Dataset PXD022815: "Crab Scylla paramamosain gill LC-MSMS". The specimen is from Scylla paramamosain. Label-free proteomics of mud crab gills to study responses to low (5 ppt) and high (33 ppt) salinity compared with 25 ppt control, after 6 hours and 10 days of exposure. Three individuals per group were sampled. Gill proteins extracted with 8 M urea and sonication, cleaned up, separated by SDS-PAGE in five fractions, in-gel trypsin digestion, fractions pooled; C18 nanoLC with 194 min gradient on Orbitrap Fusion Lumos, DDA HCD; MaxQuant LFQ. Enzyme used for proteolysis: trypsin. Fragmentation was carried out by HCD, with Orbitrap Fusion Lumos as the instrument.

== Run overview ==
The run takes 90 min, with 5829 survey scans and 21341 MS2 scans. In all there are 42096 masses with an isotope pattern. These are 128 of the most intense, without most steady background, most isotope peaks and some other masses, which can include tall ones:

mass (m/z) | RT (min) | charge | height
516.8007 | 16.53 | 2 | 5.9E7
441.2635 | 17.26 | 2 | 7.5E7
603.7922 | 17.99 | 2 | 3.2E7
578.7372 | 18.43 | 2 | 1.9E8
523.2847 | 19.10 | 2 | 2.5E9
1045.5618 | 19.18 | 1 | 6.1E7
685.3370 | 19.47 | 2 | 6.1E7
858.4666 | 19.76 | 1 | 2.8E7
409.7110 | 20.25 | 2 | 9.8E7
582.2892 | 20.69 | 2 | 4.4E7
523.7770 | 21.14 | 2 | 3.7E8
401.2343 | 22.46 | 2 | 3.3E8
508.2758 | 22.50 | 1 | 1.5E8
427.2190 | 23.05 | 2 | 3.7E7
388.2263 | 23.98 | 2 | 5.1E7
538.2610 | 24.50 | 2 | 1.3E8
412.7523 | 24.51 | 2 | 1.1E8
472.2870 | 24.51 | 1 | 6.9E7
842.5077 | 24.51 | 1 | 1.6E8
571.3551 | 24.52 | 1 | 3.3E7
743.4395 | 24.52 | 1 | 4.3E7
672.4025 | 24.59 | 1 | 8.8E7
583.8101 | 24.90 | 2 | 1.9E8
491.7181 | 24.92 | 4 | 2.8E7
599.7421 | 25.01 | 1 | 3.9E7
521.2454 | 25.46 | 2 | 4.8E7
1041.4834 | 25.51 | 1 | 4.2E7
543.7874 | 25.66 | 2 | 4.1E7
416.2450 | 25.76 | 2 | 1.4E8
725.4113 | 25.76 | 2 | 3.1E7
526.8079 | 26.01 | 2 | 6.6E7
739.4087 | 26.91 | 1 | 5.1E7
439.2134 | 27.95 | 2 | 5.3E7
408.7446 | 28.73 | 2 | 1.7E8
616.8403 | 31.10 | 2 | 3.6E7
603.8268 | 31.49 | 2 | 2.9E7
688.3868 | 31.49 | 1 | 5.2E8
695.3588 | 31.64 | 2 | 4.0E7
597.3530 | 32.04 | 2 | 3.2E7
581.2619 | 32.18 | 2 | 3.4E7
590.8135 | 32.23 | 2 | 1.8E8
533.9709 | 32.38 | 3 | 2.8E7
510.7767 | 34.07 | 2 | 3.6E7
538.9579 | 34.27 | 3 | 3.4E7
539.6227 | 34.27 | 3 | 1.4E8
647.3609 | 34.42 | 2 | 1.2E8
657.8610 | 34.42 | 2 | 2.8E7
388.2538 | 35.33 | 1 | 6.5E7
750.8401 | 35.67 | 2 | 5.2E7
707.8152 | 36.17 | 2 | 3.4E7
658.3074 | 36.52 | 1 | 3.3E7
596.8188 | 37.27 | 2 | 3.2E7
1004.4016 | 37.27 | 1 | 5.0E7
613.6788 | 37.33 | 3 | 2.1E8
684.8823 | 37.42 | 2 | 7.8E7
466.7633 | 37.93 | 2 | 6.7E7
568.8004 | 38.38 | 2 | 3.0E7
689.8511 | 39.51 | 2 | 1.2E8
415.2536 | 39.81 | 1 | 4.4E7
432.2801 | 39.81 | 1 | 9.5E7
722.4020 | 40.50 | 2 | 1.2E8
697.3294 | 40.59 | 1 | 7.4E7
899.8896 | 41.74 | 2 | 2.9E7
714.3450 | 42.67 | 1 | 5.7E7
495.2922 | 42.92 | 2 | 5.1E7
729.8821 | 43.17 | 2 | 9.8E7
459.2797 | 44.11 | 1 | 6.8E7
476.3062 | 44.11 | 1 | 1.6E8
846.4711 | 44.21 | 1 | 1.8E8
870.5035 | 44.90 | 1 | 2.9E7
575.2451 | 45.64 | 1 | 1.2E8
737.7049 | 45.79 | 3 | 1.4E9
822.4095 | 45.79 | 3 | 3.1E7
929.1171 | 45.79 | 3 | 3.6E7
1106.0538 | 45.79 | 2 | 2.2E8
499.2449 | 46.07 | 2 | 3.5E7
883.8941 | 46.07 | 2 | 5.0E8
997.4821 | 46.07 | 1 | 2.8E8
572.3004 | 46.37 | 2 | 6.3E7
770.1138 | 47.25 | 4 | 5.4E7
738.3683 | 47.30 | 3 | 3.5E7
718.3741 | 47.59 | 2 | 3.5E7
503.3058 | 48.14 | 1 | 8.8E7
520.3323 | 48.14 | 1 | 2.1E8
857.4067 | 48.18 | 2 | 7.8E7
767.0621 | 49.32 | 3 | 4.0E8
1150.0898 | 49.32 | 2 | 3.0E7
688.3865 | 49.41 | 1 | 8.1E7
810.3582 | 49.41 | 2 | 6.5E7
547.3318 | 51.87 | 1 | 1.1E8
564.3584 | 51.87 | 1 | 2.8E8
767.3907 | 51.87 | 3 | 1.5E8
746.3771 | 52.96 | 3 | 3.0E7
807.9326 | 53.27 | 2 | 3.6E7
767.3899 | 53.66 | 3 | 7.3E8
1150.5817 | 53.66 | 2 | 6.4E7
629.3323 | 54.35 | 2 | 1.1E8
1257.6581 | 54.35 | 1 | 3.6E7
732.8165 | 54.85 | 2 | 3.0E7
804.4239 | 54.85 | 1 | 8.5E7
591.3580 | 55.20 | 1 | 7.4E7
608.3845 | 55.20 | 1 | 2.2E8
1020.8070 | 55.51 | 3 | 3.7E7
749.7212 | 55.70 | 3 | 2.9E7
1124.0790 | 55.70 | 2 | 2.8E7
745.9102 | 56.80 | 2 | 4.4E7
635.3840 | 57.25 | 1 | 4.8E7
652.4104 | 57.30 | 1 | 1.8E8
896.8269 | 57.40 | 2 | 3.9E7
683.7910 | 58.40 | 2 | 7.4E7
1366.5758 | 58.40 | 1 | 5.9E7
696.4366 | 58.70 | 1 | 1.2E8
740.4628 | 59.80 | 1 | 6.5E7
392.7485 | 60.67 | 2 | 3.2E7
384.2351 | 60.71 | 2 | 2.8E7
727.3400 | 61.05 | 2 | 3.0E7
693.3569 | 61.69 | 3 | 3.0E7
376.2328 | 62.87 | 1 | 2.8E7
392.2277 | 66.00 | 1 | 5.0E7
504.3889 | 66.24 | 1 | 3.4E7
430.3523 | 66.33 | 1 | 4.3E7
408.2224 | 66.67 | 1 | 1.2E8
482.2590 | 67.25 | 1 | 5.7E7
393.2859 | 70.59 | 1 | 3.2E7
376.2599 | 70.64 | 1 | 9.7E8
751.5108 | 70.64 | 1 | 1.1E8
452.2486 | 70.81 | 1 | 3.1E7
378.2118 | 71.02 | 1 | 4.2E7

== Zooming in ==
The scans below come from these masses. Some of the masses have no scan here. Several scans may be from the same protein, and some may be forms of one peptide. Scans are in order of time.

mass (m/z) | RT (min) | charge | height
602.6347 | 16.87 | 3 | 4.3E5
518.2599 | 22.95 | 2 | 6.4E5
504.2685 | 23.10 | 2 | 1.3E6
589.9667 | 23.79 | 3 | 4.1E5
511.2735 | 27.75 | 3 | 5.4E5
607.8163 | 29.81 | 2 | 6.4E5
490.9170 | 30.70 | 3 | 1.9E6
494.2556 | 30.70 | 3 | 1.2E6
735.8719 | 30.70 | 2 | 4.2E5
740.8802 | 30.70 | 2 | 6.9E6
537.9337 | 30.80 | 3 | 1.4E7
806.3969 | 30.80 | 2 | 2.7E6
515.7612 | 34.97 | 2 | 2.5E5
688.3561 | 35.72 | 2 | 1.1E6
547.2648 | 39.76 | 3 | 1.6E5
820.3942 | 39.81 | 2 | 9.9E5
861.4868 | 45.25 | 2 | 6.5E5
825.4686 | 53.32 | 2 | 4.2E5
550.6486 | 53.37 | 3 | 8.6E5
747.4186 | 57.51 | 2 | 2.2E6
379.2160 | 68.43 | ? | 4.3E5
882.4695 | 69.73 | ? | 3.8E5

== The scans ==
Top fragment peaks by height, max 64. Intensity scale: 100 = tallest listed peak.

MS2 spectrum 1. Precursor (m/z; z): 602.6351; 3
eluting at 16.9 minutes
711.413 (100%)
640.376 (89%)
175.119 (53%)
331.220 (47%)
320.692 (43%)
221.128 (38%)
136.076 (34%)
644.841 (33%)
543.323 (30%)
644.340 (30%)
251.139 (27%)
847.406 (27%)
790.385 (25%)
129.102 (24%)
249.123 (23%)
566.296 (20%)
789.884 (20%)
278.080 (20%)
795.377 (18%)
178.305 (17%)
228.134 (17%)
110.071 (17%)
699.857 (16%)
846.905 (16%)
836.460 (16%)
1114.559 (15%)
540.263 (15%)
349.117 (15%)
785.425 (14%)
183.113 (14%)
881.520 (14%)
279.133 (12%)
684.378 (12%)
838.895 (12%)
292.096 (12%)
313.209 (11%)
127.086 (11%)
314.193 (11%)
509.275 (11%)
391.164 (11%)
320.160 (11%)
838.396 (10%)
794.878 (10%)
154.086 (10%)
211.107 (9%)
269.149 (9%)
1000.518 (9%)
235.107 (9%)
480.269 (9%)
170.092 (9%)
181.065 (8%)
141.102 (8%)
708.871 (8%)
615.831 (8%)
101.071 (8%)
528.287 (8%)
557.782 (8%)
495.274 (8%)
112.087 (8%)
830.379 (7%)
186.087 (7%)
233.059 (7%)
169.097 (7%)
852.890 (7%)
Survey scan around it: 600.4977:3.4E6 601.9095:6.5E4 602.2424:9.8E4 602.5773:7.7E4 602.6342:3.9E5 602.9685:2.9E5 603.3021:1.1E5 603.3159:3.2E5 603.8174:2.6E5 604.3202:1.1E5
Sequence: INM(diox)QGVNSQTGVVDRR
Est. probability: 0.90
Not ruled out: none close
Labelled peaks: 101.071 -> imm(Q), 112.087 -> imm(R-NH3), 175.119 -> y_1, 211.107 -> b_2-NH3, 228.134 -> b_2, 313.209 -> y_2-H2O, 314.193 -> y_2-NH3, 331.220 -> y_2, 349.117 -> M(diox)QG internal, 391.164 -> b_3, 509.275 -> y_9^2, 528.287 -> y_4-NH3, 557.782 -> y_10-NH3^2, 566.296 -> y_10^2, 615.831 -> y_11^2, 644.340 -> y_12^2, 644.841 -> y_12^2 isotope, 684.378 -> y_6-NH3, 699.857 -> y_13-NH3^2, 785.425 -> y_7-NH3, 789.884 -> y_14^2, 790.385 -> y_14^2 isotope, 838.396 -> y_15-NH3^2, 838.895 -> y_15-NH3^2 isotope, 846.905 -> y_15^2, 847.406 -> y_15^2 isotope, 1000.518 -> y_9-NH3, 1114.559 -> y_10-NH3

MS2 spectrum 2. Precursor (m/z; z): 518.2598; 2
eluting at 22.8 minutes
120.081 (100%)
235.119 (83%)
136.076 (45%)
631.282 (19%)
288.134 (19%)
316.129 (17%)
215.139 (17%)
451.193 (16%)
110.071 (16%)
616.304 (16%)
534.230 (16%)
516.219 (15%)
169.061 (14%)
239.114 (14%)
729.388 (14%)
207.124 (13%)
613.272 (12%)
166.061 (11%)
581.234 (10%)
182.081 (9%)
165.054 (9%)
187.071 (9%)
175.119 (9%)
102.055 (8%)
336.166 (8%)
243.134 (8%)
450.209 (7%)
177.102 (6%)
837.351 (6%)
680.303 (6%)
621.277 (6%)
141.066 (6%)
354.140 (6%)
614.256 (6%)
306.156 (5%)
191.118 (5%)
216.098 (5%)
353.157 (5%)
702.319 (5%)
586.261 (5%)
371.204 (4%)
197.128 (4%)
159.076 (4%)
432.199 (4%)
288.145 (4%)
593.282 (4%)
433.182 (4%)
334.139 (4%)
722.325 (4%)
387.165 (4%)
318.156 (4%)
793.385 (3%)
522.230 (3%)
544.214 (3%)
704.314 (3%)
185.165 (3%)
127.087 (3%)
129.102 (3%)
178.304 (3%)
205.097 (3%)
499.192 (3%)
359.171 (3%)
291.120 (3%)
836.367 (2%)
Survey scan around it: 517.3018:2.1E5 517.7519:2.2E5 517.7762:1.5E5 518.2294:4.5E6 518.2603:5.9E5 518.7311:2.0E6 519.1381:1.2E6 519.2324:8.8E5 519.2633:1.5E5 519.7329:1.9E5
Sequence: ELLVSM(ox)GDR
Est. probability: 0.90
Not ruled out: none close
Labelled peaks: 102.055 -> a_1, 175.119 -> y_1, 215.139 -> a_2, 243.134 -> b_2, 291.120 -> y_5^2, 581.234 -> y_5, 616.304 -> y_6-CH4SO, 680.303 -> y_6, 729.388 -> y_7-CH4SO, 793.385 -> y_7

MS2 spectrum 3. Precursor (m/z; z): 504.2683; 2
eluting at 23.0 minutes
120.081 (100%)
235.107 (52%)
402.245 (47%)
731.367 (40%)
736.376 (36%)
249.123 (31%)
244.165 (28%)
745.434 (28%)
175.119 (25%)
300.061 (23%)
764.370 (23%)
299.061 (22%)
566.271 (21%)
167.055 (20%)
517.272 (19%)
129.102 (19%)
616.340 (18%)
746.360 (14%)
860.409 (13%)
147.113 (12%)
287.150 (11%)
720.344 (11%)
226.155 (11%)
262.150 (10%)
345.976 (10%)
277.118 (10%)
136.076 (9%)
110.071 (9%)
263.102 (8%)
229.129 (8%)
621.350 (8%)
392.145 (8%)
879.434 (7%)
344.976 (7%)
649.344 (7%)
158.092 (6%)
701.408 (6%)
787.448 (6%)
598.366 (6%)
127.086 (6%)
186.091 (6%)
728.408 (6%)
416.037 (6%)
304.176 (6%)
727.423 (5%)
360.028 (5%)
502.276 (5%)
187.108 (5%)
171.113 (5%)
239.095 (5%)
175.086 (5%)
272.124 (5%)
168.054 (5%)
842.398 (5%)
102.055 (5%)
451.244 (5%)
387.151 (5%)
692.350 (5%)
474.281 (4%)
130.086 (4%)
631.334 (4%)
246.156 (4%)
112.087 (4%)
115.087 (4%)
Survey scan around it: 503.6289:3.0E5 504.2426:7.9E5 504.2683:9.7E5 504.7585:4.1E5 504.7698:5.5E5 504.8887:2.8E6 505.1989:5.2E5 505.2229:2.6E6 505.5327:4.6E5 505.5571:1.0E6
Sequence: DFFRPTPK
Est. probability: 0.98
Not ruled out: none close
Labelled peaks: 112.087 -> imm(R-NH3), 120.081 -> imm(F), 129.102 -> y_1-H2O, 130.086 -> y_1-NH3, 147.113 -> y_1, 226.155 -> y_2-H2O, 235.107 -> a_2, 244.165 -> y_2, 263.102 -> b_2, 451.244 -> FFR internal, 502.276 -> FRPT internal, 566.271 -> b_4, 598.366 -> y_5, 727.423 -> y_6-H2O, 728.408 -> y_6-NH3, 736.376 -> a_6, 745.434 -> y_6, 746.360 -> b_6-H2O, 764.370 -> b_6

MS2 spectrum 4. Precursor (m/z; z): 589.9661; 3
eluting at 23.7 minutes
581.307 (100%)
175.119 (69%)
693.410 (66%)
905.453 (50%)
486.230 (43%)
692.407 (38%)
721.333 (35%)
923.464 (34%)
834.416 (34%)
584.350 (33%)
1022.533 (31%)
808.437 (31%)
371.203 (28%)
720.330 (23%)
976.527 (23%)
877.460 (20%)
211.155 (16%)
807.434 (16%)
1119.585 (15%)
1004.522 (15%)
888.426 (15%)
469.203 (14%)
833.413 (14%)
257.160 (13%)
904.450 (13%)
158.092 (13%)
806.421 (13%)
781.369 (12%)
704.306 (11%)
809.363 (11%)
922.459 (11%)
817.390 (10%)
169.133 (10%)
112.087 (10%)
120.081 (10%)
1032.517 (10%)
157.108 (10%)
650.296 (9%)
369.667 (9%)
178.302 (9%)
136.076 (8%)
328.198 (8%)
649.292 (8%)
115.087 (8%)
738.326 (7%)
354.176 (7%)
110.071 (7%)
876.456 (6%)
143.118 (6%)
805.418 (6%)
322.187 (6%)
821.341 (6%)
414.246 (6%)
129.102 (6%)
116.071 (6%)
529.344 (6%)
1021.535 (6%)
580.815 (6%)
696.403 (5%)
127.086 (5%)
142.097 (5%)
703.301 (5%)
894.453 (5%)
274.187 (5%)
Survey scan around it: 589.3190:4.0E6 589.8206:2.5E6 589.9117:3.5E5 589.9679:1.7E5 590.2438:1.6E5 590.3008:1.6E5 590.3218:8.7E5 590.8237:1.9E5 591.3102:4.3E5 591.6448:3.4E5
Sequence: RHGSGEGGALFDPALQR
Est. probability: 0.75
Not ruled out: none close
Labelled peaks: 110.071 -> imm(H), 112.087 -> imm(R-NH3), 120.081 -> imm(F), 157.108 -> y_1-H2O, 158.092 -> y_1-NH3, 175.119 -> y_1, 369.667 -> b_8^2, 584.350 -> y_5, 738.326 -> b_8, 781.369 -> a_9, 809.363 -> b_9

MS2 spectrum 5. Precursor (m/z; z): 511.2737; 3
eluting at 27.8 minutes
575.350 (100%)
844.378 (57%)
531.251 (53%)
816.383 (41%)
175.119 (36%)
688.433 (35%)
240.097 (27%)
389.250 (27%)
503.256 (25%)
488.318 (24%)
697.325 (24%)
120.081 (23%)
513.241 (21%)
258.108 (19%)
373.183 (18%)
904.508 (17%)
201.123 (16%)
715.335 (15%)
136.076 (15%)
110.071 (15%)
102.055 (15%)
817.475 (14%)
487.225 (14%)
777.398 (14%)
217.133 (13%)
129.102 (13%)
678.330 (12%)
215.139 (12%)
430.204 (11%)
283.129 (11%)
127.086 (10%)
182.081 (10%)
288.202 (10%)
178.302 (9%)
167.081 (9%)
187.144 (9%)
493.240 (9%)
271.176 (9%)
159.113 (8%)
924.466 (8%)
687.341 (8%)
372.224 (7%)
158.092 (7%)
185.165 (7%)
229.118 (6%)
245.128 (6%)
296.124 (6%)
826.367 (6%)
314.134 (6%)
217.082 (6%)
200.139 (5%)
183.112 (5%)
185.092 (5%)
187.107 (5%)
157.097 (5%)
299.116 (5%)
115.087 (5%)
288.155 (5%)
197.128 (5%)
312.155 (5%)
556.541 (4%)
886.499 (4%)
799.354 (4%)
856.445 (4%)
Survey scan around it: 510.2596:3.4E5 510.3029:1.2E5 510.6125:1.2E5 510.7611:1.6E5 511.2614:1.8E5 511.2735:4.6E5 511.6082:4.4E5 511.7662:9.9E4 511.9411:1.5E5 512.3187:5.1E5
Sequence: RTDGTPSEISVTLR
Est. probability: 0.99
Not ruled out: none close
Labelled peaks: 102.055 -> imm(E), 157.097 -> PS-CO internal, 158.092 -> y_1-NH3, 159.113 -> SV-CO internal, 167.081 -> PS-H2O internal, 175.119 -> y_1, 183.112 -> IS-H2O internal, 185.092 -> PS internal, 187.107 -> SV internal, 187.144 -> TL-CO internal, 197.128 -> TL-H2O internal, 201.123 -> IS internal, 215.139 -> TL internal, 217.082 -> TD internal, 271.176 -> y_2-NH3, 288.155 -> SVT internal, 288.202 -> y_2, 296.124 -> PSE-H2O internal, 314.134 -> PSE internal, 372.224 -> y_3-NH3, 373.183 -> b_3, 389.250 -> y_3, 430.204 -> b_4, 488.318 -> y_4, 503.256 -> a_5, 513.241 -> b_5-H2O, 531.251 -> b_5, 575.350 -> y_5, 687.341 -> a_7, 688.433 -> y_6, 697.325 -> b_7-H2O, 715.335 -> b_7, 816.383 -> a_8, 817.475 -> y_7, 826.367 -> b_8-H2O, 844.378 -> b_8, 886.499 -> y_8-H2O, 904.508 -> y_8

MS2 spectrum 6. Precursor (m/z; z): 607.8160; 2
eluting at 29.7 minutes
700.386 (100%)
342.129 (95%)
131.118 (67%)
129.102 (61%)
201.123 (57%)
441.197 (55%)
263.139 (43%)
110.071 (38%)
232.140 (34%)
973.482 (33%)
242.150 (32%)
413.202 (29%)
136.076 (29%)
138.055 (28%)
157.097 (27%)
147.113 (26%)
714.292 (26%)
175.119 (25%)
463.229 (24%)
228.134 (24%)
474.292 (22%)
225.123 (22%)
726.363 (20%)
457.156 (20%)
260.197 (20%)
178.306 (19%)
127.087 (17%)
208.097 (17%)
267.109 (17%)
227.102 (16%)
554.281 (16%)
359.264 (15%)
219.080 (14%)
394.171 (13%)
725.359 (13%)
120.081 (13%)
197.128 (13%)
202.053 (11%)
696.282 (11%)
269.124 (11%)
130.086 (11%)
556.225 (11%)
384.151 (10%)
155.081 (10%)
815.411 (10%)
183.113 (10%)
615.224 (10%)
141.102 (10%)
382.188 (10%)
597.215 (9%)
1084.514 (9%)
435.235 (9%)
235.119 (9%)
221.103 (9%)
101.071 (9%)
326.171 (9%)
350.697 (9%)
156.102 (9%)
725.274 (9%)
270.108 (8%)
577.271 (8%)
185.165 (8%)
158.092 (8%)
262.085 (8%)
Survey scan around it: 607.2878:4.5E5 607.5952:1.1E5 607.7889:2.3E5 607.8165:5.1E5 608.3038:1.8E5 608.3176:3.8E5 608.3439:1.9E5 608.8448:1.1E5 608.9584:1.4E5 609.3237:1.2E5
Sequence: LQGTDPEDVIK
Est. probability: 0.99
Not ruled out: none close
Labelled peaks: 101.071 -> imm(Q), 129.102 -> y_1-H2O, 130.086 -> y_1-NH3, 147.113 -> y_1, 225.123 -> b_2-NH3, 242.150 -> b_2, 260.197 -> y_2, 342.129 -> DPE internal, 350.697 -> y_6^2, 359.264 -> y_3, 441.197 -> PEDV internal, 457.156 -> DPED internal, 474.292 -> y_4, 554.281 -> PEDVI internal, 700.386 -> y_6, 815.411 -> y_7, 973.482 -> y_9, 1084.514 -> y_10-NH3

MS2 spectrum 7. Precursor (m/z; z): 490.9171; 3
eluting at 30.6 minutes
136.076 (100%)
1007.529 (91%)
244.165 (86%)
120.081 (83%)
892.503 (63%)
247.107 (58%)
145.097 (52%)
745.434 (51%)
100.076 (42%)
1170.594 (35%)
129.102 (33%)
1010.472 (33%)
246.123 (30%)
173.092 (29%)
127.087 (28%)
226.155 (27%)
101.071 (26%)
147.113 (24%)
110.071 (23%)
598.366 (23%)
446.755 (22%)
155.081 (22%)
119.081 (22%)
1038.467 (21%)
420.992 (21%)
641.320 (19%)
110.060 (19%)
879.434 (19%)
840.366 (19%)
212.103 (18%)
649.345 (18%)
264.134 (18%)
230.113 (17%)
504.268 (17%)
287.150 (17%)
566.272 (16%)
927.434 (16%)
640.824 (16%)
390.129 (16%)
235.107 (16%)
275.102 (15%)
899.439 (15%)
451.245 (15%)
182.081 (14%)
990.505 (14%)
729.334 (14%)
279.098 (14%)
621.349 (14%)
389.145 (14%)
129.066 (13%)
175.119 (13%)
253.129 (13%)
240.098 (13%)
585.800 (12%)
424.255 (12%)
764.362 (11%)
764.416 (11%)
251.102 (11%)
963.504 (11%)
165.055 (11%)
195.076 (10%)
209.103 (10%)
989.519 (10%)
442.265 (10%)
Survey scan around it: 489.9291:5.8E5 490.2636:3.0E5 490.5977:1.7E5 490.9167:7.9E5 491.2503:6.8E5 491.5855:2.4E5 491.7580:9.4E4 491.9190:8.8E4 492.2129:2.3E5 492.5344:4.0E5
Against scan 3, the neutral mass is about 463.21 Da heavier. The peaks in common include that scan's y_1, y_2, y_5 and y_6.
Sequence: ATQYDFFRPTPK
Est. probability: 0.99
Not ruled out: none close
Labelled peaks: 101.071 -> imm(Q), 120.081 -> imm(F), 129.102 -> y_1-H2O, 136.076 -> imm(Y), 145.097 -> a_2, 147.113 -> y_1, 155.081 -> b_2-H2O, 173.092 -> b_2, 212.103 -> TQ-H2O internal, 226.155 -> y_2-H2O, 230.113 -> TQ internal, 244.165 -> y_2, 251.102 -> YD-CO internal, 279.098 -> YD internal, 424.255 -> y_4-H2O, 442.265 -> y_4, 446.755 -> y_7^2, 451.245 -> FFR internal, 504.268 -> y_8^2, 566.272 -> DFFR internal, 585.800 -> y_9^2, 598.366 -> y_5, 640.824 -> y_10-H2O^2, 641.320 -> y_10-NH3^2, 745.434 -> y_6, 892.503 -> y_7, 989.519 -> y_8-H2O, 990.505 -> y_8-NH3, 1007.529 -> y_8, 1170.594 -> y_9

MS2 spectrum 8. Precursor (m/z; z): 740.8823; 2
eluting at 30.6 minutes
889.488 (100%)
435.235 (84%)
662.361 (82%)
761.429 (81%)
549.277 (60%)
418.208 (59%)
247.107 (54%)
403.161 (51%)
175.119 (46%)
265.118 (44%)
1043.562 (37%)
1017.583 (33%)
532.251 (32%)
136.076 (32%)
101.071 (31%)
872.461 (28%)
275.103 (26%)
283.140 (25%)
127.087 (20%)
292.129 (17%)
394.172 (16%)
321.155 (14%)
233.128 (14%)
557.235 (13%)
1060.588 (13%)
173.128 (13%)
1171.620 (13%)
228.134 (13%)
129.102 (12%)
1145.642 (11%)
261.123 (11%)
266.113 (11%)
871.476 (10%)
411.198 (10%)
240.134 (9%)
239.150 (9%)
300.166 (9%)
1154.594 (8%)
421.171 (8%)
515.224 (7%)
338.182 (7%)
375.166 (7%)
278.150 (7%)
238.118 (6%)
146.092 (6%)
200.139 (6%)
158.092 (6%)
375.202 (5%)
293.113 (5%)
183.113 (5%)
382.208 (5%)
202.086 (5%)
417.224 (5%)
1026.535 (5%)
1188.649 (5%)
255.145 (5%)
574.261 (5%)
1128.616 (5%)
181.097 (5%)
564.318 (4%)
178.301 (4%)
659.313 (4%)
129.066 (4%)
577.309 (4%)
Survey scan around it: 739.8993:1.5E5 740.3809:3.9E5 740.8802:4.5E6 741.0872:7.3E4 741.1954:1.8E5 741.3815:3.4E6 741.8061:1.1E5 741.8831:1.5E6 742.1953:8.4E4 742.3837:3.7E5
Sequence: EYQK(carb)QVLNPYR
Est. probability: 0.90
Not ruled out: none close
Labelled peaks: 101.071 -> imm(Q), 136.076 -> imm(Y), 158.092 -> y_1-NH3, 175.119 -> y_1, 200.139 -> QV-CO internal, 228.134 -> QV internal, 233.128 -> PY-CO internal, 261.123 -> PY internal, 265.118 -> a_2, 275.103 -> b_2-H2O, 292.129 -> YQ internal, 293.113 -> b_2, 300.166 -> QK(carb) internal, 321.155 -> y_2-NH3, 338.182 -> y_2, 375.166 -> NPY internal, 403.161 -> b_3-H2O, 417.224 -> y_3-H2O, 418.208 -> y_3-NH3, 421.171 -> b_3, 435.235 -> y_3, 532.251 -> y_4-NH3, 549.277 -> y_4, 574.261 -> b_4-H2O, 662.361 -> y_5, 761.429 -> y_6, 872.461 -> y_7-NH3, 889.488 -> y_7, 1043.562 -> y_8-NH3, 1060.588 -> y_8, 1171.620 -> y_9-NH3, 1188.649 -> y_9

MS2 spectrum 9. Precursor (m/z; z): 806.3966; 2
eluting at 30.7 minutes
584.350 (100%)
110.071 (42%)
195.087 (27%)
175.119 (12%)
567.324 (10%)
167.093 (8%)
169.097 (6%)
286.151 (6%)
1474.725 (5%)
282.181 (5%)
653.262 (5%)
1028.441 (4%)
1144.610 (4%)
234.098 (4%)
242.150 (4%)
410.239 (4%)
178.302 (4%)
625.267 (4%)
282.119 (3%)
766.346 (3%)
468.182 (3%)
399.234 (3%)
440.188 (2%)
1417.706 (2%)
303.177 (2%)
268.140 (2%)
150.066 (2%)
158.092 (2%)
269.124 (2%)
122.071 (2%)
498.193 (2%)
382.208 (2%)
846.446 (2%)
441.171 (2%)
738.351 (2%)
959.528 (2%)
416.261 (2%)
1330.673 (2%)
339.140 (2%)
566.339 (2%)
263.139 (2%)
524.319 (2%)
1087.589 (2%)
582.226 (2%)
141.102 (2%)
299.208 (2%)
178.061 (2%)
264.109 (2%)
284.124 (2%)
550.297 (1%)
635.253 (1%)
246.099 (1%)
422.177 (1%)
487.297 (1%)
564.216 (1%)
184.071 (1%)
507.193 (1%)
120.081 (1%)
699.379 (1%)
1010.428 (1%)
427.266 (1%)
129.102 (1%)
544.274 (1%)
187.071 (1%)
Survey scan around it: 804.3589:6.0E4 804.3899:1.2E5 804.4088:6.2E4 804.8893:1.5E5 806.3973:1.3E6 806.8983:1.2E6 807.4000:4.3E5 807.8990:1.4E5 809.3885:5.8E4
Sequence: HGSGEGGALFDPALQR
Est. probability: 0.99
Not ruled out: none close
Labelled peaks: 110.071 -> imm(H), 120.081 -> imm(F), 141.102 -> PA-CO internal, 158.092 -> y_1-NH3, 167.093 -> a_2, 169.097 -> PA internal, 175.119 -> y_1, 187.071 -> GE internal, 195.087 -> b_2, 242.150 -> LQ internal, 264.109 -> b_3-H2O, 282.119 -> b_3, 282.181 -> PAL internal, 284.124 -> DPA internal, 286.151 -> y_2-NH3, 303.177 -> y_2, 339.140 -> b_4, 399.234 -> y_3-NH3, 410.239 -> PALQ internal, 416.261 -> y_3, 440.188 -> a_5, 468.182 -> b_5, 487.297 -> y_4, 507.193 -> b_6-H2O, 564.216 -> b_7-H2O, 567.324 -> y_5-NH3, 582.226 -> b_7, 584.350 -> y_5, 625.267 -> a_8, 635.253 -> b_8-H2O, 653.262 -> b_8, 699.379 -> y_6, 738.351 -> a_9, 766.346 -> b_9, 846.446 -> y_7, 959.528 -> y_8, 1010.428 -> b_11-H2O, 1028.441 -> b_11, 1087.589 -> y_10, 1144.610 -> y_11, 1330.673 -> y_13, 1417.706 -> y_14, 1474.725 -> y_15

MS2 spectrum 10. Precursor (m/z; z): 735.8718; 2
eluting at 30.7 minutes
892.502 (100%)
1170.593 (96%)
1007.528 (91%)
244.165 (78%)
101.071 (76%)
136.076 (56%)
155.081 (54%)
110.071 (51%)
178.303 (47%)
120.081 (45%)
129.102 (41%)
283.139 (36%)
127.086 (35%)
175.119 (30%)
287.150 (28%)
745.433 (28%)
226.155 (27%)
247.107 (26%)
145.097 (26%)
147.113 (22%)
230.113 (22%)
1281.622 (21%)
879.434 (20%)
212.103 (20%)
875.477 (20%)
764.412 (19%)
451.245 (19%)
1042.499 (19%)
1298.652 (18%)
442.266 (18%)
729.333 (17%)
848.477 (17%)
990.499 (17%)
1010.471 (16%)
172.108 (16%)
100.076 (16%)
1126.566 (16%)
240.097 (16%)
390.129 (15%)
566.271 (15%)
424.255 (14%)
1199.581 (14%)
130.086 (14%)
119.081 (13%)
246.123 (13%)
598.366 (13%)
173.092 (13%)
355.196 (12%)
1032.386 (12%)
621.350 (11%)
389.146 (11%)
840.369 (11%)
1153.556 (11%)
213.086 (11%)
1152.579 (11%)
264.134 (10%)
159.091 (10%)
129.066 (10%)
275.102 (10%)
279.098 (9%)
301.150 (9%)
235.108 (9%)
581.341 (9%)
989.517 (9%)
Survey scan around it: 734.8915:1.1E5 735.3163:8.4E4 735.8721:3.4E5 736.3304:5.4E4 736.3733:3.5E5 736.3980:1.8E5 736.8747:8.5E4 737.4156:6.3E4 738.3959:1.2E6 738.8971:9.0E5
Same neutral mass as scan 7, in a different charge state and at about the same time. Shared peaks include scan 7's y_1, y_2, y_4, y_5, y_6, y_7, y_8 and y_9.
Sequence: ATQYDFFRPTPK
Est. probability: 0.99
Not ruled out: none close
Labelled peaks: 101.071 -> imm(Q), 120.081 -> imm(F), 129.102 -> y_1-H2O, 130.086 -> y_1-NH3, 136.076 -> imm(Y), 145.097 -> a_2, 147.113 -> y_1, 155.081 -> b_2-H2O, 173.092 -> b_2, 212.103 -> TQ-H2O internal, 226.155 -> y_2-H2O, 230.113 -> TQ internal, 244.165 -> y_2, 279.098 -> YD internal, 283.139 -> b_3-H2O, 301.150 -> b_3, 424.255 -> y_4-H2O, 442.266 -> y_4, 451.245 -> FFR internal, 566.271 -> DFFR internal, 581.341 -> y_5-NH3, 598.366 -> y_5, 745.433 -> y_6, 875.477 -> y_7-NH3, 892.502 -> y_7, 989.517 -> y_8-H2O, 990.499 -> y_8-NH3, 1007.528 -> y_8, 1152.579 -> y_9-H2O, 1153.556 -> y_9-NH3, 1170.593 -> y_9, 1281.622 -> y_10-NH3, 1298.652 -> y_10

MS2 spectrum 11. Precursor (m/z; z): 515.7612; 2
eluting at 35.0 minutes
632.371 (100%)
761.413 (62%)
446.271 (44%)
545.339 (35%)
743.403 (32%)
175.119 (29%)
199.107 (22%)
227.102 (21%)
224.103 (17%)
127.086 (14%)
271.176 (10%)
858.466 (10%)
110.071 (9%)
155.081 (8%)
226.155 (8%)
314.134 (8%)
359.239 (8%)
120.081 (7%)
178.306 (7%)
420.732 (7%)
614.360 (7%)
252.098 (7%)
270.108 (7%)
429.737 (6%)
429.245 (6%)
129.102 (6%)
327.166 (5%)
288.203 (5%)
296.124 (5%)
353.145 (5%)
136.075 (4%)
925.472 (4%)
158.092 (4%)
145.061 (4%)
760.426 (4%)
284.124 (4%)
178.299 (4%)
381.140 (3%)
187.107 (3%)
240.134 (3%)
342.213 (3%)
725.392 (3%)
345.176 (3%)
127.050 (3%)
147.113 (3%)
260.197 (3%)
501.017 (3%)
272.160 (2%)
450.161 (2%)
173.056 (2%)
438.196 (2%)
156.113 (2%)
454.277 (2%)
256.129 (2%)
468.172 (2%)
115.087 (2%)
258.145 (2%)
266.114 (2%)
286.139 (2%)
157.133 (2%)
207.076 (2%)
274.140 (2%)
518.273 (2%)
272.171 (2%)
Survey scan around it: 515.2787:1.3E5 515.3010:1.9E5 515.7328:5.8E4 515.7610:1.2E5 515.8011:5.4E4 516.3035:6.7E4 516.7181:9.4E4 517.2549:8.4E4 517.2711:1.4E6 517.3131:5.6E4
Sequence: DGPESVSAIR
Est. probability: 0.99
Not ruled out: none close
Labelled peaks: 127.086 -> GP-CO internal, 145.061 -> a_2, 155.081 -> GP internal, 158.092 -> y_1-NH3, 173.056 -> b_2, 175.119 -> y_1, 187.107 -> SV internal, 199.107 -> PE-CO internal, 227.102 -> PE internal, 240.134 -> VSA-H2O internal, 252.098 -> b_3-H2O, 256.129 -> SVS-H2O internal, 258.145 -> VSA internal, 266.114 -> GPE-H2O internal, 270.108 -> b_3, 271.176 -> y_2-NH3, 272.160 -> SAI internal, 274.140 -> SVS internal, 284.124 -> GPE internal, 288.203 -> y_2, 296.124 -> PES-H2O internal, 314.134 -> PES internal, 342.213 -> y_3-NH3, 345.176 -> SVSA internal, 359.239 -> y_3, 381.140 -> b_4-H2O, 420.732 -> y_8-H2O^2, 429.245 -> y_4-NH3, 429.737 -> y_8^2, 446.271 -> y_4, 468.172 -> b_5-H2O, 545.339 -> y_5, 614.360 -> y_6-H2O, 632.371 -> y_6, 743.403 -> y_7-H2O, 761.413 -> y_7, 858.466 -> y_8

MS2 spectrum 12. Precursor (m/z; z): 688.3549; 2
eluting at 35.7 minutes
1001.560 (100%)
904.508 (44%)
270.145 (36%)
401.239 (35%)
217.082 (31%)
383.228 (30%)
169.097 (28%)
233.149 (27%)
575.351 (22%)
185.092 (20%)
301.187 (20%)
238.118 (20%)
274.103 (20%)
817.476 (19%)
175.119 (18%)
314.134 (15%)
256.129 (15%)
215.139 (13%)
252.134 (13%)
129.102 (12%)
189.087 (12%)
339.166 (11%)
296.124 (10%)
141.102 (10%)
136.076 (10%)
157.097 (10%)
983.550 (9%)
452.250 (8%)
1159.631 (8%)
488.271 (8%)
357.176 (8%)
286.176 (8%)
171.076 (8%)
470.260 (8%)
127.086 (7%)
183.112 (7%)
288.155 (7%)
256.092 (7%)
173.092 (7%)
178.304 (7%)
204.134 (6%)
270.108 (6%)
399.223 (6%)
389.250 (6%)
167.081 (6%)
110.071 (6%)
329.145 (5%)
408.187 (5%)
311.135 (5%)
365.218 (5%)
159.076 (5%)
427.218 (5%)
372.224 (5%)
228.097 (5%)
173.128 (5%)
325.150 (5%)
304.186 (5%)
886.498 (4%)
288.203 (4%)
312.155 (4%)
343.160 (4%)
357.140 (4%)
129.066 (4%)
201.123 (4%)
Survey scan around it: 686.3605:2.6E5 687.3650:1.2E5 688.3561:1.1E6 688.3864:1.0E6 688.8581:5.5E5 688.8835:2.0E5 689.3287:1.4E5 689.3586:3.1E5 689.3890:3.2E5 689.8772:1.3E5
Against scan 5, the neutral mass is about 156.10 Da lighter. Recurring here: that scan's y_1, y_2, y_3, y_5, y_7 and y_8. Shifted by that mass: that scan's b_3 to 217.082 (b_2 here), b_4 to 274.103 (b_3 here).
Sequence: TDGTPSEISVTLR
Est. probability: 0.99
Not ruled out: none close
Labelled peaks: 175.119 -> y_1, 189.087 -> a_2, 217.082 -> b_2, 238.118 -> GTP-H2O internal, 256.092 -> b_3-H2O, 256.129 -> GTP internal, 270.145 -> SVT-H2O internal, 274.103 -> b_3, 288.155 -> SVT internal, 288.203 -> y_2, 296.124 -> PSE-H2O internal, 314.134 -> PSE internal, 343.160 -> GTPS internal, 357.140 -> b_4-H2O, 372.224 -> y_3-NH3, 389.250 -> y_3, 401.239 -> ISVT internal, 427.218 -> PSEI internal, 575.351 -> y_5, 817.476 -> y_7, 886.498 -> y_8-H2O, 904.508 -> y_8, 983.550 -> y_9-H2O, 1001.560 -> y_9, 1159.631 -> y_11

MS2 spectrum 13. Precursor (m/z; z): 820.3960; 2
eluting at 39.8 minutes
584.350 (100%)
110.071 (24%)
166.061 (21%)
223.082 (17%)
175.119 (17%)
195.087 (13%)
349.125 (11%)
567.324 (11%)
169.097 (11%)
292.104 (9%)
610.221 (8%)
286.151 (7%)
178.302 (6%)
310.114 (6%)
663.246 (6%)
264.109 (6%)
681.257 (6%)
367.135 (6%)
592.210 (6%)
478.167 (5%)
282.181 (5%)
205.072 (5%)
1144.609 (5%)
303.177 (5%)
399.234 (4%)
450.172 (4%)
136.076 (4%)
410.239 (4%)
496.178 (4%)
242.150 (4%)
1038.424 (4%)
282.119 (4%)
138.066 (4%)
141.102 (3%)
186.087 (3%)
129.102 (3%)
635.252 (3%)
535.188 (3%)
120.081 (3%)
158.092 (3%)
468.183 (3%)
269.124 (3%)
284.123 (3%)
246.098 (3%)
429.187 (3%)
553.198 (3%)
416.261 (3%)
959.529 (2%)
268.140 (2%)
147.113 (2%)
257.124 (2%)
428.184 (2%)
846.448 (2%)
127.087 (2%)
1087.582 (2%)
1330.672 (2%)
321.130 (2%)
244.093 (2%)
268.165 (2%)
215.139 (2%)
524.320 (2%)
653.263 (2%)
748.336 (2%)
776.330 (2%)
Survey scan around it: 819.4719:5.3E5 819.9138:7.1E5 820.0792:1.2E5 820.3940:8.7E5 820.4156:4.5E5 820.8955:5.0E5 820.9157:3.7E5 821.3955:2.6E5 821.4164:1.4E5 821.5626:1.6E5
Compared with scan 9, this peptide measures about 28.00 Da heavier. The peaks in common include that scan's y_2, y_3, y_5, y_7, y_8, y_10, y_11 and y_13. Moved by the same mass: scan 9's b_2 to 223.082, b_3 to 310.114, b_4 to 367.135, b_5 to 496.178, b_7 to 610.221.
Sequence: (fo)-HGSGEGGALFDPALQR
Est. probability: 0.90
Not ruled out: none close
Labelled peaks: 110.071 -> imm(H), 120.081 -> imm(F), 138.066 -> a_1, 141.102 -> PA-CO internal, 158.092 -> y_1-NH3, 166.061 -> b_1, 169.097 -> PA internal, 175.119 -> y_1, 186.087 -> GGA internal, 195.087 -> a_2, 205.072 -> b_2-H2O, 223.082 -> b_2, 242.150 -> LQ internal, 244.093 -> GEG internal, 282.119 -> a_3, 282.181 -> PAL internal, 284.123 -> DPA internal, 286.151 -> y_2-NH3, 292.104 -> b_3-H2O, 303.177 -> y_2, 310.114 -> b_3, 349.125 -> b_4-H2O, 367.135 -> b_4, 399.234 -> y_3-NH3, 410.239 -> PALQ internal, 416.261 -> y_3, 468.183 -> a_5, 478.167 -> b_5-H2O, 496.178 -> b_5, 535.188 -> b_6-H2O, 553.198 -> b_6, 567.324 -> y_5-NH3, 584.350 -> y_5, 592.210 -> b_7-H2O, 610.221 -> b_7, 653.263 -> a_8, 663.246 -> b_8-H2O, 681.257 -> b_8, 776.330 -> b_9-H2O, 846.448 -> y_7, 959.529 -> y_8, 1038.424 -> b_11-H2O, 1087.582 -> y_10, 1144.609 -> y_11, 1330.672 -> y_13

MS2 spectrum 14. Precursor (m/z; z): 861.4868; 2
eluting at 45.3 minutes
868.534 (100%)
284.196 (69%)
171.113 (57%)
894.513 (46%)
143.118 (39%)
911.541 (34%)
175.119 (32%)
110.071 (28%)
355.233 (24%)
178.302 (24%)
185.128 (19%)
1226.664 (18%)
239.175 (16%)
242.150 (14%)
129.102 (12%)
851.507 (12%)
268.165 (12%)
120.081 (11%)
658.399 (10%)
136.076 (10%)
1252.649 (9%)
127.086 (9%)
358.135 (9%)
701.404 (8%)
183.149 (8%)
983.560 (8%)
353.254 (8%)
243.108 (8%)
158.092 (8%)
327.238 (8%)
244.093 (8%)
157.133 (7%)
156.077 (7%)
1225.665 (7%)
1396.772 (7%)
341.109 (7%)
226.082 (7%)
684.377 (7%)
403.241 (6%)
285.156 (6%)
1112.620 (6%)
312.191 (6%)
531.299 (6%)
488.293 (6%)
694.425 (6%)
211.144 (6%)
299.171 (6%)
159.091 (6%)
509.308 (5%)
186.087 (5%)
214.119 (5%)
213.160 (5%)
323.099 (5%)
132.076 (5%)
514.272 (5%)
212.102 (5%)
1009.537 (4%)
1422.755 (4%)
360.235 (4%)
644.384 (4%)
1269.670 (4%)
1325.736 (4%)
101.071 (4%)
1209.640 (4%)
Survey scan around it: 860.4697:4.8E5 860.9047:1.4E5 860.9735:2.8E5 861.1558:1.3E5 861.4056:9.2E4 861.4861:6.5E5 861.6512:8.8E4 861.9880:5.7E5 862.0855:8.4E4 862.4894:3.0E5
Sequence: AVIAVNQDPLGLQGK(carb)R
Est. probability: 0.40
Not ruled out: none close
Labelled peaks: 101.071 -> imm(Q), 143.118 -> a_2, 157.133 -> IA-CO internal, 158.092 -> y_1-NH3, 171.113 -> b_2, 175.119 -> y_1, 183.149 -> PL-CO internal, 185.128 -> IA internal, 186.087 -> QG internal, 211.144 -> PL internal, 213.160 -> VI internal, 214.119 -> VN internal, 242.150 -> LQ internal, 243.108 -> NQ internal, 244.093 -> QD internal, 268.165 -> PLG internal, 284.196 -> b_3, 285.156 -> AVN internal, 299.171 -> GLQ internal, 327.238 -> a_4, 355.233 -> b_4, 358.135 -> NQD internal, 403.241 -> y_3, 509.308 -> PLGLQ internal, 514.272 -> y_4-NH3, 531.299 -> y_4, 644.384 -> y_5, 684.377 -> y_12^2, 701.404 -> y_6, 894.513 -> y_8-NH3, 911.541 -> y_8, 1009.537 -> y_9-NH3

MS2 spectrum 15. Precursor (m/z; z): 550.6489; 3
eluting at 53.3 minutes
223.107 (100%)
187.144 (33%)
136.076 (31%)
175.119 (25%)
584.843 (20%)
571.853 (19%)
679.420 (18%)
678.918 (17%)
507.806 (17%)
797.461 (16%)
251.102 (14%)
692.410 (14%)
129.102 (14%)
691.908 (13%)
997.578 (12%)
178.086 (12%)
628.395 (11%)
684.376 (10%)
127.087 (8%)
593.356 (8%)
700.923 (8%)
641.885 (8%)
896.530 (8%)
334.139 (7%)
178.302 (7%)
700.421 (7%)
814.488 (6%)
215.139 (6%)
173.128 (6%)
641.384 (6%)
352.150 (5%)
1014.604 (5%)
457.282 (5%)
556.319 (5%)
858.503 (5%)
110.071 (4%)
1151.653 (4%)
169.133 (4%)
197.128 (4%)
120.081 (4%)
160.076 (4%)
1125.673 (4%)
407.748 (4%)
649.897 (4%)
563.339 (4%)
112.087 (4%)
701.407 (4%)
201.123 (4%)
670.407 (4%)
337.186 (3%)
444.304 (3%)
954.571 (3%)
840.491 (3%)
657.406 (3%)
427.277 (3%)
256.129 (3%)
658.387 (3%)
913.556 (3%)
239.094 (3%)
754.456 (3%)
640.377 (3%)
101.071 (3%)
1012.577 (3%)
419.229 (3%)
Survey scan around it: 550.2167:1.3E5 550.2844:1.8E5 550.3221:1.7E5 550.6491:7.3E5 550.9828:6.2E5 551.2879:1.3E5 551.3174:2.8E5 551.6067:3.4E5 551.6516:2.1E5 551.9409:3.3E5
Sequence: SYTIK(carb)TVLQELRR
Est. probability: 0.85
Not ruled out: none close
Labelled peaks: 101.071 -> imm(Q), 112.087 -> imm(R-NH3), 136.076 -> imm(Y), 173.128 -> TV-CO internal, 175.119 -> y_1, 187.144 -> TI-CO internal, 197.128 -> TI-H2O internal, 201.123 -> TV internal, 215.139 -> TI internal, 223.107 -> a_2, 251.102 -> b_2, 334.139 -> b_3-H2O, 352.150 -> b_3, 407.748 -> y_6^2, 427.277 -> y_3-NH3, 444.304 -> y_3, 457.282 -> y_7^2, 507.806 -> y_8^2, 556.319 -> y_4-NH3, 584.843 -> y_9-NH3^2, 593.356 -> y_9^2, 641.384 -> y_10-NH3^2, 641.885 -> y_10-NH3^2 isotope, 649.897 -> y_10^2, 684.376 -> y_5-NH3, 691.908 -> y_11-NH3^2, 692.410 -> y_11-NH3^2 isotope, 700.421 -> y_11^2, 700.923 -> y_11^2 isotope, 701.407 -> y_5, 797.461 -> y_6-NH3, 814.488 -> y_6, 896.530 -> y_7-NH3, 913.556 -> y_7, 997.578 -> y_8-NH3, 1014.604 -> y_8

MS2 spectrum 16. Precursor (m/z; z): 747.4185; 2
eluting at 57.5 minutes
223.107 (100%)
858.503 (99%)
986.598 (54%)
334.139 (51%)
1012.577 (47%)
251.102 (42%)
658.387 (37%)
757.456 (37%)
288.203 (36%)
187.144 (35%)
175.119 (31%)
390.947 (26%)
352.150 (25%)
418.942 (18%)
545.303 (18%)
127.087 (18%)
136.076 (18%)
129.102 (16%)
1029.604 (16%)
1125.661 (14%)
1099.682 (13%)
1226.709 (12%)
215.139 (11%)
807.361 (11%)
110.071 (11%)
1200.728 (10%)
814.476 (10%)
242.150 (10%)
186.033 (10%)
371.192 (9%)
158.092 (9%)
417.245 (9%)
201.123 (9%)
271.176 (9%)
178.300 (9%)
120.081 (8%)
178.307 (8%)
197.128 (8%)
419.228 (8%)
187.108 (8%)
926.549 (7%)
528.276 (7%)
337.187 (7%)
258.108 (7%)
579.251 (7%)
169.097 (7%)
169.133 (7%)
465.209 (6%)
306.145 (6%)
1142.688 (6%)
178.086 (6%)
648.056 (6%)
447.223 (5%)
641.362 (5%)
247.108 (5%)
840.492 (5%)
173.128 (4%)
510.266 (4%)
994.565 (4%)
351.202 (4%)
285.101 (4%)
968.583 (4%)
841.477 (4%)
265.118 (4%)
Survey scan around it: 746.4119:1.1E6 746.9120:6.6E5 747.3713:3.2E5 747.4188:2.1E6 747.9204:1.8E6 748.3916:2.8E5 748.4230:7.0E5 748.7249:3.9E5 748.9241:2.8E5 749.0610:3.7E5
Relative to scan 15, the neutral mass is about 156.10 Da lighter. The peaks in common include scan 15's b_2, b_3 and y_1. Shifted by that mass: that scan's y_3 to 288.203 (y_2 here), y_5 to 545.303 (y_4 here), y_6 to 658.387 (y_5 here), y_7 to 757.456 (y_6 here), y_8 to 858.503 (y_7 here).
Sequence: SYTIK(carb)TVLQELR
Est. probability: 0.90
Not ruled out: none close
Labelled peaks: 136.076 -> imm(Y), 158.092 -> y_1-NH3, 173.128 -> TV-CO internal, 175.119 -> y_1, 187.144 -> TI-CO internal, 197.128 -> TI-H2O internal, 201.123 -> TV internal, 215.139 -> TI internal, 223.107 -> a_2, 242.150 -> LQ internal, 247.108 -> YT-H2O internal, 251.102 -> b_2, 258.108 -> QE internal, 265.118 -> YT internal, 271.176 -> y_2-NH3, 288.203 -> y_2, 334.139 -> b_3-H2O, 352.150 -> b_3, 371.192 -> LQE internal, 417.245 -> y_3, 447.223 -> b_4-H2O, 528.276 -> y_4-NH3, 545.303 -> y_4, 641.362 -> y_5-NH3, 658.387 -> y_5, 757.456 -> y_6, 840.492 -> y_7-H2O, 841.477 -> y_7-NH3, 858.503 -> y_7, 1012.577 -> y_8-NH3, 1029.604 -> y_8, 1125.661 -> y_9-NH3, 1142.688 -> y_9, 1226.709 -> y_10-NH3

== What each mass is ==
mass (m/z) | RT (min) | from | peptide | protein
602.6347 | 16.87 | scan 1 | INM(diox)QGVNSQTGVVDRR | UBC core domain-containing protein (A0AAW0SVC0)
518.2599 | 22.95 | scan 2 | ELLVSM(ox)GDR | EF-hand domain-containing protein (A0AAW0SQP1)
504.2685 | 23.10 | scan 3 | DFFRPTPK | NADH dehydrogenase [ubiquinone] 1 beta subcomplex subunit 4 (A0AAW0SHH5)
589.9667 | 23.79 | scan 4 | RHGSGEGGALFDPALQR (uncertain) | NADH dehydrogenase [ubiquinone] 1 beta subcomplex subunit 4 (A0AAW0SHH5), if the peptide is right
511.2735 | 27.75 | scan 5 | RTDGTPSEISVTLR | Alpha-galactosidase (A0AAW0SID6)
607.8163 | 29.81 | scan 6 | LQGTDPEDVIK | EF-hand domain-containing protein (A0AAW0SQP1)
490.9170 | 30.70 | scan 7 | ATQYDFFRPTPK | NADH dehydrogenase [ubiquinone] 1 beta subcomplex subunit 4 (A0AAW0SHH5)
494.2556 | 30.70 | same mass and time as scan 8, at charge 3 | EYQK(carb)QVLNPYR | NADH dehydrogenase [ubiquinone] 1 beta subcomplex subunit 4 (A0AAW0SHH5)
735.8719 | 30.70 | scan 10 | ATQYDFFRPTPK | NADH dehydrogenase [ubiquinone] 1 beta subcomplex subunit 4 (A0AAW0SHH5)
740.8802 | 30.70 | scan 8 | EYQK(carb)QVLNPYR | NADH dehydrogenase [ubiquinone] 1 beta subcomplex subunit 4 (A0AAW0SHH5)
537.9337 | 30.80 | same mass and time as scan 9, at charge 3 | HGSGEGGALFDPALQR | NADH dehydrogenase [ubiquinone] 1 beta subcomplex subunit 4 (A0AAW0SHH5)
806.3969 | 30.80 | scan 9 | HGSGEGGALFDPALQR | NADH dehydrogenase [ubiquinone] 1 beta subcomplex subunit 4 (A0AAW0SHH5)
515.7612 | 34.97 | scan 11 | DGPESVSAIR | NADH dehydrogenase [ubiquinone] 1 beta subcomplex subunit 4 (A0AAW0SHH5)
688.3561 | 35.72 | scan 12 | TDGTPSEISVTLR | Alpha-galactosidase (A0AAW0SID6)
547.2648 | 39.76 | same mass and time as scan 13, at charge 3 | (fo)-HGSGEGGALFDPALQR | NADH dehydrogenase [ubiquinone] 1 beta subcomplex subunit 4 (A0AAW0SHH5)
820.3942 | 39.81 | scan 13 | (fo)-HGSGEGGALFDPALQR | NADH dehydrogenase [ubiquinone] 1 beta subcomplex subunit 4 (A0AAW0SHH5)
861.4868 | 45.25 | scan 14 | AVIAVNQDPLGLQGK(carb)R (only a guess) | Alpha-galactosidase (A0AAW0SID6), if the peptide is right
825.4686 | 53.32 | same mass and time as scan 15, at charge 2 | SYTIK(carb)TVLQELRR | UBC core domain-containing protein (A0AAW0SVC0)
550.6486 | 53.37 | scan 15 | SYTIK(carb)TVLQELRR | UBC core domain-containing protein (A0AAW0SVC0)
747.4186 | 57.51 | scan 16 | SYTIK(carb)TVLQELR | UBC core domain-containing protein (A0AAW0SVC0)
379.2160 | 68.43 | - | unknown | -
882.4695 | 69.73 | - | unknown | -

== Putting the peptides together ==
- Scans 1, 15 and 16: 3 peptides of UBC core domain-containing protein (O3P69_019331, A0AAW0SVC0). These scans cover residues 85-100 and 111-123 of its 142 residues.
- Scans 2 and 6: 2 peptides of EF-hand domain-containing protein (O3P69_013998, A0AAW0SQP1). These scans cover residues 94-104 and 125-133 of its 172 residues.
- Scans 3, 7, 8, 9, 10, 11 and 13: 5 peptides of NADH dehydrogenase [ubiquinone] 1 beta subcomplex subunit 4 (O3P69_009113, A0AAW0SHH5). These scans cover residues 3-12, 24-50 and 56-67 of its 113 residues. Scan 4 may belong here too.
- Scans 5 and 12: 2 peptides of Alpha-galactosidase (O3P69_012540, A0AAW0SID6). These scans cover residues 166-179 of its 262 residues. Scan 14 may belong here too.